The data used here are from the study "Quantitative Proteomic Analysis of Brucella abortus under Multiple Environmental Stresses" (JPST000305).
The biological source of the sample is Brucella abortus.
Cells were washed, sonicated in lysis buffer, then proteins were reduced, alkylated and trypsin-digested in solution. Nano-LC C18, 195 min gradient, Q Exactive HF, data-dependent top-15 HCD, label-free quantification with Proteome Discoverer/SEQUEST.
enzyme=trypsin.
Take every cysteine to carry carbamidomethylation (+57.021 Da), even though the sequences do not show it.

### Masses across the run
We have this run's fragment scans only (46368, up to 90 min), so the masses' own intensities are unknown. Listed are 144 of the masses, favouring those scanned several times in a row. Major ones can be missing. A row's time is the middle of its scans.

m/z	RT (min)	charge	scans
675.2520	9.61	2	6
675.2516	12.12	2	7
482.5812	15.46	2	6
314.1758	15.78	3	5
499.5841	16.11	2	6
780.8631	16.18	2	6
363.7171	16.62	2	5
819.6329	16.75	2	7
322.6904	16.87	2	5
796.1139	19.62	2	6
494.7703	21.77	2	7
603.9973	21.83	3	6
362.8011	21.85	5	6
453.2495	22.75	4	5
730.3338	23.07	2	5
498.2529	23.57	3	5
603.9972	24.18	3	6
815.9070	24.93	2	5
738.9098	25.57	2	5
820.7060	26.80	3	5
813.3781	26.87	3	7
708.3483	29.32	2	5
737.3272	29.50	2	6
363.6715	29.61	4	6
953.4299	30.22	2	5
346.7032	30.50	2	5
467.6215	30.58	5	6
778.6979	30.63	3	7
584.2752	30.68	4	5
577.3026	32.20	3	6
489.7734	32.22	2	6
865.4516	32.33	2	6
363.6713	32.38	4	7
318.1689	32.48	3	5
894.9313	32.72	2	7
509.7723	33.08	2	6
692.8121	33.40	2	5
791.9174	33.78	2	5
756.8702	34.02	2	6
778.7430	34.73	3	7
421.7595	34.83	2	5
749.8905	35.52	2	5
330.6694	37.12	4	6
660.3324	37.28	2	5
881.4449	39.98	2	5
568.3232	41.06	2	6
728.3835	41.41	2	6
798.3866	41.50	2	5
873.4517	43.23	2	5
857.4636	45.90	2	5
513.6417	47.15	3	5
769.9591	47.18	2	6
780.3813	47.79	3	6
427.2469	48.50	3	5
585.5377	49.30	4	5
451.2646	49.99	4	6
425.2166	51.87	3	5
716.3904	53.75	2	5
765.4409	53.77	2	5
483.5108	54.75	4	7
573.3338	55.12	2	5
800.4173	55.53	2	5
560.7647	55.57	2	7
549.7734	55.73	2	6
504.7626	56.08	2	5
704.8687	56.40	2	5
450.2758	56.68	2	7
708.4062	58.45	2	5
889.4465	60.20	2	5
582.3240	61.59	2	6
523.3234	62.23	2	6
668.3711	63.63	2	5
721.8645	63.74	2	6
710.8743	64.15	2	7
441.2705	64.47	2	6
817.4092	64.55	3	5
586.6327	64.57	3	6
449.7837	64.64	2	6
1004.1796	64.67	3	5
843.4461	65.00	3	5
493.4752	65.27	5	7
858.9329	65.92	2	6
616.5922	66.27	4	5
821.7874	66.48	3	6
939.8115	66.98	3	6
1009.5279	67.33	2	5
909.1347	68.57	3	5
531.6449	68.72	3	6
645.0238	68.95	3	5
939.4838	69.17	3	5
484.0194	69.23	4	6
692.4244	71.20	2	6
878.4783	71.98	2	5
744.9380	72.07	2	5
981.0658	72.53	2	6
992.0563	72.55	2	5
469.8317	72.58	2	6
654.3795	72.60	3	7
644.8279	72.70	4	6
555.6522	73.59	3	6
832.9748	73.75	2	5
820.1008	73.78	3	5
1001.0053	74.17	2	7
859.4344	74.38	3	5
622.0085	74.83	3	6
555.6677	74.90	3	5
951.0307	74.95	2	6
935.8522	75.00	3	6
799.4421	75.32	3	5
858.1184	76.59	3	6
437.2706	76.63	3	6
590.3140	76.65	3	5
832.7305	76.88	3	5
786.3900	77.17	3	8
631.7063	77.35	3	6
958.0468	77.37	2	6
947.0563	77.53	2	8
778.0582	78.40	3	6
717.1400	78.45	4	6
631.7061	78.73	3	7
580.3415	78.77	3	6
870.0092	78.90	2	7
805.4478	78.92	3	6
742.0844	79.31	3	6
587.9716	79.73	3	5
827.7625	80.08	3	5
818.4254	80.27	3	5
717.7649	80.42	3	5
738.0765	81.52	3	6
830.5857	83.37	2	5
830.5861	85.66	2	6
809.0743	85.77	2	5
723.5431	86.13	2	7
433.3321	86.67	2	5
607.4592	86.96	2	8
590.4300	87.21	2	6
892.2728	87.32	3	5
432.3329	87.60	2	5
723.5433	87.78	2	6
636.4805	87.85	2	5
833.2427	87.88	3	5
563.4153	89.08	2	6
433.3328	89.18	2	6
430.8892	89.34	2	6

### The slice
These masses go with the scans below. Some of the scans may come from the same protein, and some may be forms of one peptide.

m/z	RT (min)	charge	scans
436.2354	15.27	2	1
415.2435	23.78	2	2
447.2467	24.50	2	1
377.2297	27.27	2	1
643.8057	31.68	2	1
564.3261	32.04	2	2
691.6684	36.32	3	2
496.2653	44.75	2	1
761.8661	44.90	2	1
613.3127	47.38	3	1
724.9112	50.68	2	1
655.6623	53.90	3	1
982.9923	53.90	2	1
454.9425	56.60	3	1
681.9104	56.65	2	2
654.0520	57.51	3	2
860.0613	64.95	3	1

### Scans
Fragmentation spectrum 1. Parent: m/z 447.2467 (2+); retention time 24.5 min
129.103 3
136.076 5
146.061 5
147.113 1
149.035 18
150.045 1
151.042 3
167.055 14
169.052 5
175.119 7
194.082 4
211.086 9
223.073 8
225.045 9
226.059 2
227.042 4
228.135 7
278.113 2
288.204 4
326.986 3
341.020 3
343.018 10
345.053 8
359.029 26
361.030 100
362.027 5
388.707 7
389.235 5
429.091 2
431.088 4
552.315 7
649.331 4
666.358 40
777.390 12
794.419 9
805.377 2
Fragment assignments: y(1) 175.119, y(2) 288.204, y(4) 552.315, y(5) 666.358, y(6) 794.419, b(2) 228.135, y(5)-NH3 649.331, y(6)-NH3 777.390, y(6)-H2O 2+ 388.707, Imm-Y 136.076
Peptide candidates:
1) VQNYTLR	99%
From: CcmF, cytochrome c-type biogenesis protein CcmF (ccmF, Q57ED1)

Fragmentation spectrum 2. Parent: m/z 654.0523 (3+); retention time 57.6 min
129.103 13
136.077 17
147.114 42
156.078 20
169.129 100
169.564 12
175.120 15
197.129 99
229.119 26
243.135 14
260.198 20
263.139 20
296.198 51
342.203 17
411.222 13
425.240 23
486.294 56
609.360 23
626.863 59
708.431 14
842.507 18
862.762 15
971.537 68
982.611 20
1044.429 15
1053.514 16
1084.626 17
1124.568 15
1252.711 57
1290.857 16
Fragment assignments: y(1) 147.114, y(2) 260.198, y(4) 486.294, y(7) 842.507, y(8) 971.537, y(9) 1084.626, y(11) 1252.711, y(11) 2+ 626.863, b(2) 197.129, b(3) 296.198, b(7) 708.431, y(1)-H2O 129.103, internal VE 229.119, internal EL 243.135, internal VEL 342.203, internal ELAP 411.222, internal PVVE 425.240, internal PVVELA 609.360
Peptide candidates:
1) VPVVELAPAIEVEKPEIK	99%
From: HemY N-terminal domain-containing protein (BruAb1_1861, Q57B11)

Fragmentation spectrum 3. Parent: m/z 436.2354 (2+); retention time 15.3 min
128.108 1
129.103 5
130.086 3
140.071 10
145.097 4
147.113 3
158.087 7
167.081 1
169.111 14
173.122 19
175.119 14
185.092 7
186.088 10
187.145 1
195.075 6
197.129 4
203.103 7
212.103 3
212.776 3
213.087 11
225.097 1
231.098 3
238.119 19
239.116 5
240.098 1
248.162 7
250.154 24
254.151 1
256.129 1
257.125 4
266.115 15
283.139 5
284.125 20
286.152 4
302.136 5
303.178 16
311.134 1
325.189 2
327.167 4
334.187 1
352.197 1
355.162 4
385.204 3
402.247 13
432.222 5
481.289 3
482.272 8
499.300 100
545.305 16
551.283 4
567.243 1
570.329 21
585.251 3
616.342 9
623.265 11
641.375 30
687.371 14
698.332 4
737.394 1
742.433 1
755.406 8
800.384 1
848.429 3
Fragment assignments: y(1) 175.119, y(3) 303.178, y(4) 402.247, y(5) 499.300, y(5) 2+ 250.154, y(7) 641.375, b(2) 231.098, b(3) 302.136, y(3)-NH3 286.152, y(5)-NH3 482.272, b(2)-H2O 213.087, b(3)-H2O 284.125, b(4)-H2O 355.162, b(6)-H2O 551.283, a(2) 203.103, internal PV 197.129, internal PVG 254.151, internal APVG 325.189
Peptide candidates:
1) ETAAPVGAR	99%
From: HemY N-terminal domain-containing protein (BruAb1_1861, Q57B11)

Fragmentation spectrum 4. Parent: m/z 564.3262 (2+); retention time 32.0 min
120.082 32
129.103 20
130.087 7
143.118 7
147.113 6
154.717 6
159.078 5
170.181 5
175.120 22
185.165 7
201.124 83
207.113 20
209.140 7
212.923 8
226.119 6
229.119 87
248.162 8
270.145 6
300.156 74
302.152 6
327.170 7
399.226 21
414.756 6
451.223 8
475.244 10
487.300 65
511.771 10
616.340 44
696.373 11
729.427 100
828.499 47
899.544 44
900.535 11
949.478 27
Fragment assignments: y(1) 175.120, y(4) 487.300, y(5) 616.340, y(6) 729.427, y(7) 828.499, y(7) 2+ 414.756, y(8) 899.544, b(2) 229.119, b(3) 300.156, b(4) 399.226, a(2) 201.124
Peptide candidates:
1) DLAVIEPSKR	99%
From: CcmF, cytochrome c-type biogenesis protein CcmF (ccmF, Q57ED1)

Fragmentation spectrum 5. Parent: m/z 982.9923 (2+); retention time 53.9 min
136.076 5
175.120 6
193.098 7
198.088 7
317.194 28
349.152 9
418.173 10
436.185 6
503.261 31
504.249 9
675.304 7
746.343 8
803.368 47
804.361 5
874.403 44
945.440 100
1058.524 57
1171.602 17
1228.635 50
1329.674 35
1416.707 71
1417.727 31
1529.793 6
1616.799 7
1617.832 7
Fragment assignments: y(1) 175.120, y(3) 317.194, y(5) 503.261, y(7) 675.304, y(8) 746.343, y(9) 803.368, y(10) 874.403, y(11) 945.440, y(12) 1058.524, y(13) 1171.602, y(14) 1228.635, y(15) 1329.674, y(16) 1416.707, y(17) 1529.793, y(18) 1616.799, b(3) 349.152, b(4) 436.185, b(4)-H2O 418.173, a(2) 193.098, Imm-Y 136.076
Peptide candidates:
1) GYQSLSTGLIAAGAGDADAAR	99%
From: HemY N-terminal domain-containing protein (BruAb1_1861, Q57B11)

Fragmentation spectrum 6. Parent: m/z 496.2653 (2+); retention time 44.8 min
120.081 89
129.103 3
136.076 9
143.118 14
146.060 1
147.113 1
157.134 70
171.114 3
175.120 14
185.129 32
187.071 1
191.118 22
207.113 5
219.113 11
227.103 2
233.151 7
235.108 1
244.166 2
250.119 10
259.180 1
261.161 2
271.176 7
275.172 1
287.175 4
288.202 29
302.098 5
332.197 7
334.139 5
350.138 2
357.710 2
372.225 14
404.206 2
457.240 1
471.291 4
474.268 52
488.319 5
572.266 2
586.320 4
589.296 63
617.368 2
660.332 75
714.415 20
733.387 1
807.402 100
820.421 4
Fragment assignments: y(1) 175.120, y(2) 288.202, y(4) 474.268, y(5) 589.296, y(6) 660.332, y(7) 807.402, y(7) 2+ 404.206, b(2) 185.129, b(3) 332.197, y(2)-NH3 271.176, y(4)-NH3 457.240, y(5)-NH3 572.266, a(2) 157.134, internal AD 187.071, internal FA-CO 191.118, internal FA 219.113, internal LF 261.161, internal DGE 302.098, internal FAD 334.139, Imm-F 120.081
Peptide candidates:
1) ALFADGEIR	99%
From: HemY N-terminal domain-containing protein (BruAb1_1861, Q57B11)

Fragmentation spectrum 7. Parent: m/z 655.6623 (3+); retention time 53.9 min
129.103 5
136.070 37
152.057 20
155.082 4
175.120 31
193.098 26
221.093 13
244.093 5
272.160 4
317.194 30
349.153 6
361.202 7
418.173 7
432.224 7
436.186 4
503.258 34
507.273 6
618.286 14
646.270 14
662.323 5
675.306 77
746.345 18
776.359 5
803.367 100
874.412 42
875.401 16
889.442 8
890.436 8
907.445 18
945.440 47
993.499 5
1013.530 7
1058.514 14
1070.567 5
The same neutral mass as scan 5, at another charge and at about the same time. Recurring here: scan 5's y(3), y(5), y(7), y(8), y(9), y(10), y(11) and y(12).
Fragment assignments: y(1) 175.120, y(3) 317.194, y(4) 432.224, y(5) 503.258, y(6) 618.286, y(7) 675.306, y(8) 746.345, y(9) 803.367, y(10) 874.412, y(11) 945.440, y(12) 1058.514, b(2) 221.093, b(3) 349.153, b(4) 436.186, b(9) 907.445, b(4)-H2O 418.173, b(8)-H2O 776.359, b(9)-H2O 889.442, b(9)-NH3 890.436, a(2) 193.098, internal AGD 244.093, internal TGL 272.160
Peptide candidates:
1) GYQSLSTGLIAAGAGDADAAR	99%
From: HemY N-terminal domain-containing protein (BruAb1_1861, Q57B11)

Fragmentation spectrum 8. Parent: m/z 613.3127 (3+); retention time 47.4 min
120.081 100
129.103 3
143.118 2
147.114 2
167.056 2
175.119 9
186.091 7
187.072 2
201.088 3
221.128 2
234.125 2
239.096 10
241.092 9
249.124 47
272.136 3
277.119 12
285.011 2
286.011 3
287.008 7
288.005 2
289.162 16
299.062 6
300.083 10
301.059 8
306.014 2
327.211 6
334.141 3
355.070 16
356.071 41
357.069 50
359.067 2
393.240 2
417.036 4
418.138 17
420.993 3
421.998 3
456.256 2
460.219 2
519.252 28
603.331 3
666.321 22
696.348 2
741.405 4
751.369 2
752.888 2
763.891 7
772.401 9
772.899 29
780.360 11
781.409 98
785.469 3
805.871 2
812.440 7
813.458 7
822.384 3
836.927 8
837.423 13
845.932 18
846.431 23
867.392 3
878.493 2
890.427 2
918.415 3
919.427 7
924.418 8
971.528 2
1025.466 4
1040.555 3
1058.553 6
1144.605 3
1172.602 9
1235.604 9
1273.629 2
Fragment assignments: y(1) 175.119, y(2) 289.162, y(4) 519.252, y(5) 666.321, y(6) 780.360, y(7) 867.392, y(8) 924.418, y(9) 1025.466, y(11) 1235.604, y(12) 2+ 696.348, y(13) 2+ 752.888, y(14) 2+ 781.409, y(15) 2+ 845.932, b(2) 277.119, b(3) 334.141, b(5) 603.331, b(7) 813.458, b(9) 971.528, b(10) 1058.553, b(11) 1172.602, y(2)-NH3 272.136, y(14)-H2O 2+ 772.401, y(14)-NH3 2+ 772.899, y(15)-H2O 2+ 836.927, y(15)-NH3 2+ 837.423, b(10)-H2O 1040.555, a(2) 249.124, a(7) 785.469, a(11) 1144.605, internal EG 187.072, internal GLR 327.211, internal EGLR 456.256, Imm-F 120.081, y(15) 2+ M+1 846.431
Peptide candidates:
1) FEGLRPITGSNFTENR	99%
From: CcmF, cytochrome c-type biogenesis protein CcmF (ccmF, Q57ED1)

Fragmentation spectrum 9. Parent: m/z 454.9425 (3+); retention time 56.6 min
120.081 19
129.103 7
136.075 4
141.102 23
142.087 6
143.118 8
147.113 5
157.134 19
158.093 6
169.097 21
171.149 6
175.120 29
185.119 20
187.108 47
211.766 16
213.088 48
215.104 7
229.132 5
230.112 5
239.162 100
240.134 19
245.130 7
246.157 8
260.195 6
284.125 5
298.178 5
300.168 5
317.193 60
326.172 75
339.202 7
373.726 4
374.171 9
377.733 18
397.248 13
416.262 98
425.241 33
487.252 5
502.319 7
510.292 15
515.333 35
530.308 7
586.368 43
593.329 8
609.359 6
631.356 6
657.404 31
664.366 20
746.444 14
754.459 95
Fragment assignments: y(1) 175.120, y(2) 246.157, y(3) 317.193, y(4) 416.262, y(5) 515.333, y(6) 586.368, y(7) 657.404, y(8) 754.459, y(8) 2+ 377.733, b(5) 510.292, b(6) 609.359, y(1)-NH3 158.093, y(2)-NH3 229.132, y(3)-NH3 300.168, a(2) 157.134, internal AP-CO 141.102, internal AP 169.097, internal PD 213.088, internal PAA 240.134, internal APD 284.125, internal PDL 326.172, internal VPAA 339.202, internal PDLV 425.241, internal PDLVPA 593.329
Peptide candidates:
1) LAPDLVPAAVVAAR	99%
From: HemY N-terminal domain-containing protein (BruAb1_1861, Q57B11)

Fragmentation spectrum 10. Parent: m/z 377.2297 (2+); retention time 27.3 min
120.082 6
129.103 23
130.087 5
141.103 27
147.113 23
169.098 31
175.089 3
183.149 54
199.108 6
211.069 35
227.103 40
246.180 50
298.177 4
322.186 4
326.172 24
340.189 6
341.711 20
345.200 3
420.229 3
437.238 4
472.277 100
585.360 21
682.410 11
Fragment assignments: y(1) 147.113, y(2) 246.180, y(4) 472.277, y(5) 585.360, y(6) 682.410, y(6) 2+ 341.711, b(2) 169.098, y(1)-H2O 129.103, y(1)-NH3 130.087, a(2) 141.103, internal PE-CO 199.108, internal PE 227.103, internal PEV 326.172, internal LPE 340.189, internal PLPE 437.238
Peptide candidates:
1) APLPEVK	99%
From: HemY N-terminal domain-containing protein (BruAb1_1861, Q57B11)

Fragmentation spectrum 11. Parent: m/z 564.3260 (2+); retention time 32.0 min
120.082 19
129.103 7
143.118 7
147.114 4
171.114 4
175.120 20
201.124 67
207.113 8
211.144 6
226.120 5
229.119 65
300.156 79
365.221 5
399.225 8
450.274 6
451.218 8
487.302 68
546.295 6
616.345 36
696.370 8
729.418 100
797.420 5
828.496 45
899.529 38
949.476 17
Same precursor as scan 4 and at about the same time. Recurring here: that scan's b(3), b(4), y(1), y(4), y(5), y(6), y(7) and y(8).
Fragment assignments: y(1) 175.120, y(4) 487.302, y(5) 616.345, y(6) 729.418, y(6) 2+ 365.221, y(7) 828.496, y(8) 899.529, y(8) 2+ 450.274, b(2) 229.119, b(3) 300.156, b(4) 399.225, a(2) 201.124, internal AV-CO 143.118, internal AV 171.114
Peptide candidates:
1) DLAVIEPSKR	99%
From: CcmF, cytochrome c-type biogenesis protein CcmF (ccmF, Q57ED1)

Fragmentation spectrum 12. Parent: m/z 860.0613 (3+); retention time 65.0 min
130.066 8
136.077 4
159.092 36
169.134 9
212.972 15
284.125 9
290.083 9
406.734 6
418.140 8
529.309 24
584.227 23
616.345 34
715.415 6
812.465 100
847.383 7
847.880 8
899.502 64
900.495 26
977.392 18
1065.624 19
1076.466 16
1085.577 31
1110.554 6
Fragment assignments: y(5) 529.309, y(6) 616.345, y(7) 715.415, y(8) 812.465, y(8) 2+ 406.734, y(9) 899.502, y(10) 1085.577, b(3) 284.125, b(9) 977.392, b(10) 1076.466, internal CE 290.083, internal CEQ 418.140, Imm-Y 136.077, Imm-W 159.092
Peptide candidates:
1) DPAWTADGYVCEQWSPVSPVTGR	90%
From: HemY N-terminal domain-containing protein (BruAb1_1861, Q57B11)

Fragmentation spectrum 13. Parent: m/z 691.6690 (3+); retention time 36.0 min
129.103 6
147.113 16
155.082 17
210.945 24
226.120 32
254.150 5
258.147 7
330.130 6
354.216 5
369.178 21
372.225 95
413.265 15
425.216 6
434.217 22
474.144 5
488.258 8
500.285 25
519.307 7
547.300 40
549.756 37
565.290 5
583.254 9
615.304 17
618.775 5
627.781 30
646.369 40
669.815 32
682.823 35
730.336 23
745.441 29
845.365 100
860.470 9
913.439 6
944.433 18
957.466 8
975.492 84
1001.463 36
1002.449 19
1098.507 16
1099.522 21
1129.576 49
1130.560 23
Fragment assignments: y(1) 147.113, y(3) 372.225, y(5) 500.285, y(6) 615.304, y(7) 730.336, y(8) 845.365, y(9) 944.433, y(10) 1001.463, y(11) 1098.507, y(11) 2+ 549.756, b(3) 226.120, b(5) 434.217, b(6) 547.300, b(7) 646.369, b(8) 745.441, b(9) 860.470, b(10) 975.492, b(12) 1129.576, b(12) 2+ 565.290, y(1)-H2O 129.103, y(2)-NH3 258.147, y(3)-H2O 354.216, b(10)-H2O 957.466, a(6) 519.307, internal GP 155.082, internal PGV 254.150, internal VDD 330.130, internal DPGV 369.178
Peptide candidates:
1) AGPAHIVVDDPGVDDDGAPQK	99%
From: HemY N-terminal domain-containing protein (BruAb1_1861, Q57B11)

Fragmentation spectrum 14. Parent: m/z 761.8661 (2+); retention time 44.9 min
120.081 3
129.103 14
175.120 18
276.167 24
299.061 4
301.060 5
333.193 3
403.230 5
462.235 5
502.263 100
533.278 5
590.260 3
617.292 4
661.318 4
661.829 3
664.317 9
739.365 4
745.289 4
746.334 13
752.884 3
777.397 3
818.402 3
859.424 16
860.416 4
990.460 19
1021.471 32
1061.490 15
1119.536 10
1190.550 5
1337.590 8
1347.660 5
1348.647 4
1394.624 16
Fragment assignments: y(1) 175.120, y(2) 276.167, y(4) 502.263, y(5) 617.292, y(6) 746.334, y(7) 859.424, y(8) 990.460, y(9) 1061.490, y(10) 1190.550, y(11) 1337.590, y(12) 1394.624, b(3) 333.193, b(4) 462.235, b(5) 533.278, b(6) 664.317, b(7) 777.397, b(9) 1021.471, Imm-F 120.081
Peptide candidates:
1) KGFEAMIEDPETR	99%
From: HemY N-terminal domain-containing protein (BruAb1_1861, Q57B11)

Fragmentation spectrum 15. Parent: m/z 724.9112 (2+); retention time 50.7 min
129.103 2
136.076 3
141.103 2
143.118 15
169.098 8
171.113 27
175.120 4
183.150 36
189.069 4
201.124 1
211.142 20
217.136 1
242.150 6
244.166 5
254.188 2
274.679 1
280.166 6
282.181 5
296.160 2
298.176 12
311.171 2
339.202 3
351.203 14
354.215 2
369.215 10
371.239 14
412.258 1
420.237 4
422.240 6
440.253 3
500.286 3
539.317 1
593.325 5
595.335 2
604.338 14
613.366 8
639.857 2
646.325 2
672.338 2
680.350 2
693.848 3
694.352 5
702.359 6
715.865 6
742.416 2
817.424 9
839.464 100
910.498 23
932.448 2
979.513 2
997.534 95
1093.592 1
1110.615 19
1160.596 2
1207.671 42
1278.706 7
Fragment assignments: y(1) 175.120, y(3) 371.239, y(4) 500.286, y(5) 613.366, y(6) 742.416, y(7) 839.464, y(7) 2+ 420.237, y(8) 910.498, y(9) 997.534, y(10) 1110.615, y(11) 1207.671, y(11) 2+ 604.338, y(12) 1278.706, y(12) 2+ 639.857, b(2) 171.113, b(3) 242.150, b(4) 339.202, b(6) 539.317, y(3)-NH3 354.215, y(9)-H2O 979.513, y(10)-NH3 1093.592, y(11)-H2O 2+ 595.335, a(2) 143.118, internal AP-CO 141.103, internal AP 169.098, internal IS 201.124, internal PIS-H2O 280.166, internal API 282.181, internal PIS 298.176, internal APIS 369.215
Peptide candidates:
1) AVAPISAPELEPVR	99%
From: HemY N-terminal domain-containing protein (BruAb1_1861, Q57B11)

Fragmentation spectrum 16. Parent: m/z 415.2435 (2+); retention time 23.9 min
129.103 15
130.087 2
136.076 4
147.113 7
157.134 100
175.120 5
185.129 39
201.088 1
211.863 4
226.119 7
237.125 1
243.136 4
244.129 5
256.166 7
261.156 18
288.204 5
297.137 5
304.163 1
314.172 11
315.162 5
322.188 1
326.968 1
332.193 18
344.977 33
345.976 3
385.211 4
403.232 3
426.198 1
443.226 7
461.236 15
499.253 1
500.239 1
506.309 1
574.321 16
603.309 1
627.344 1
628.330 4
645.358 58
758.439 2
Fragment assignments: y(1) 147.113, y(2) 261.156, y(3) 332.193, y(4) 461.236, y(5) 574.321, y(6) 645.358, y(7) 758.439, b(2) 185.129, b(3) 256.166, y(1)-H2O 129.103, y(1)-NH3 130.087, y(2)-NH3 244.129, y(4)-H2O 443.226, y(6)-H2O 627.344, y(6)-NH3 628.330, a(2) 157.134, internal EA 201.088, internal LE 243.136, internal ALE 314.172, internal ALEA 385.211
Peptide candidates:
1) AIALEANK	99%
From: HemY N-terminal domain-containing protein (BruAb1_1861, Q57B11)
Probable second peptide in the scan: HAILAHEADLR (3+, m/z 415.90): y(1) 175.120, y(2) 288.204, b(3) 322.188, y(3) 403.232, b(5) 506.309, y(5) 603.309

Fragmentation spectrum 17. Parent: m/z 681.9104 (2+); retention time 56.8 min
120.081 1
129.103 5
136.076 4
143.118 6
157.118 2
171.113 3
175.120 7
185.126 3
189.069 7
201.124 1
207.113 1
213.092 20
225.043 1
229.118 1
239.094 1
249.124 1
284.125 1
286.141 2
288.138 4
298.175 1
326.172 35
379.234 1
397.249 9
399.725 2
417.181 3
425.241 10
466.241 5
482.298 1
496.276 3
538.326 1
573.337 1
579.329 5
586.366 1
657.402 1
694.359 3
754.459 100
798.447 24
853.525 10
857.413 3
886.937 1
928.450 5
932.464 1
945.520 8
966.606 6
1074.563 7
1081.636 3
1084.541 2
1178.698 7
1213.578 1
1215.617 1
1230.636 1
Same neutral mass as scan 9, at another charge and at about the same time. The peaks in common include that scan's y(1), y(6), y(7) and y(8).
Fragment assignments: y(1) 175.120, y(6) 586.366, y(7) 657.402, y(8) 754.459, y(9) 853.525, y(10) 966.606, y(11) 1081.636, y(12) 1178.698, b(2) 185.126, internal AV-CO 143.118, internal AV 171.113, internal DL-CO 201.124, internal DL 229.118, internal APD 284.125, internal PDL 326.172, internal PDLV 425.241
Peptide candidates:
1) LAPDLVPAAVVAAR	99%
From: HemY N-terminal domain-containing protein (BruAb1_1861, Q57B11)

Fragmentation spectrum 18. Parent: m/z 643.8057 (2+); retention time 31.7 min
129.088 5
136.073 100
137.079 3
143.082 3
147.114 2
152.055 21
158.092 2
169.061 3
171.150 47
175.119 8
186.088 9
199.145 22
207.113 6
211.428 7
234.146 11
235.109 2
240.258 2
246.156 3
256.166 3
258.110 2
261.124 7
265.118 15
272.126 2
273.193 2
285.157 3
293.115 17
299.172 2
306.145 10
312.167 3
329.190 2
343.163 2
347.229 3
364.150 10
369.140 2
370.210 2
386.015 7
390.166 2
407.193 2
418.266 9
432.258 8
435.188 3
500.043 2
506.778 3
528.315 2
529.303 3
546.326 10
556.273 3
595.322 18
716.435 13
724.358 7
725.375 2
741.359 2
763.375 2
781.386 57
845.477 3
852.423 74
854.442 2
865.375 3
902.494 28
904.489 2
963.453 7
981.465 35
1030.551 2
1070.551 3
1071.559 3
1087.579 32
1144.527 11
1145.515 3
Fragment assignments: y(1) 175.119, y(2) 246.156, y(4) 432.258, y(5) 595.322, y(6) 724.358, y(7) 781.386, y(8) 852.423, y(9) 981.465, y(10) 1144.527, b(2) 143.082, b(3) 306.145, b(4) 435.188, y(1)-NH3 158.092, y(7)-H2O 763.375, y(9)-H2O 963.453, a(4) 407.193, internal AY-CO 207.113, internal AY 235.109, internal EAG 258.110, internal YE-CO 265.118, internal YE 293.115, internal AYE 364.150
Peptide candidates:
1) AAYEAGEYSVAR	99%
From: HemY N-terminal domain-containing protein (BruAb1_1861, Q57B11)
Probable second peptide in the scan: VVGQGEAVQAISK (2+, m/z 643.36): y(1) 147.114, b(2) 199.145, y(2) 234.146, b(3) 256.166, y(3) 347.229, y(4) 418.266, y(5) 546.326, y(7) 716.435, y(8) 845.477, y(9) 902.494, y(10) 1030.551, y(11) 1087.579

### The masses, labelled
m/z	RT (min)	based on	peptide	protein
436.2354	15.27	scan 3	ETAAPVGAR	HemY N-terminal domain-containing protein (Q57B11)
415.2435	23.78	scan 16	AIALEANK	HemY N-terminal domain-containing protein (Q57B11)
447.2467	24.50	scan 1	VQNYTLR	ccmF
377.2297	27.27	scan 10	APLPEVK	HemY N-terminal domain-containing protein (Q57B11)
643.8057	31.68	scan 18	AAYEAGEYSVAR	HemY N-terminal domain-containing protein (Q57B11)
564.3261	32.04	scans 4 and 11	DLAVIEPSKR	ccmF
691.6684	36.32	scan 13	AGPAHIVVDDPGVDDDGAPQK	HemY N-terminal domain-containing protein (Q57B11)
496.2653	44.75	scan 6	ALFADGEIR	HemY N-terminal domain-containing protein (Q57B11)
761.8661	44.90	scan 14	KGFEAMIEDPETR	HemY N-terminal domain-containing protein (Q57B11)
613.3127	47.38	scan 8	FEGLRPITGSNFTENR	ccmF
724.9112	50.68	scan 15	AVAPISAPELEPVR	HemY N-terminal domain-containing protein (Q57B11)
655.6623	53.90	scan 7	GYQSLSTGLIAAGAGDADAAR	HemY N-terminal domain-containing protein (Q57B11)
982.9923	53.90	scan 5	GYQSLSTGLIAAGAGDADAAR	HemY N-terminal domain-containing protein (Q57B11)
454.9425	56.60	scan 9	LAPDLVPAAVVAAR	HemY N-terminal domain-containing protein (Q57B11)
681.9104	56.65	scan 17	LAPDLVPAAVVAAR	HemY N-terminal domain-containing protein (Q57B11)
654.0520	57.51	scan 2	VPVVELAPAIEVEKPEIK	HemY N-terminal domain-containing protein (Q57B11)
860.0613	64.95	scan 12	DPAWTADGYVCEQWSPVSPVTGR	HemY N-terminal domain-containing protein (Q57B11)

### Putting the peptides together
- Scans 1, 4, 8 and 11: 3 peptides of CcmF, cytochrome c-type biogenesis protein CcmF (ccmF, Q57ED1). These scans cover residues 532-554 and 566-575 of its 663 residues.
- Scans 2, 3, 5, 6, 7, 9, 10, 12, 13, 14, 15, 16, 17 and 18: 12 peptides of HemY N-terminal domain-containing protein (BruAb1_1861, Q57B11). These scans cover residues 84-104, 141-153, 250-280, 338-349, 395-417, 425-472 and 495-515 of its 523 residues.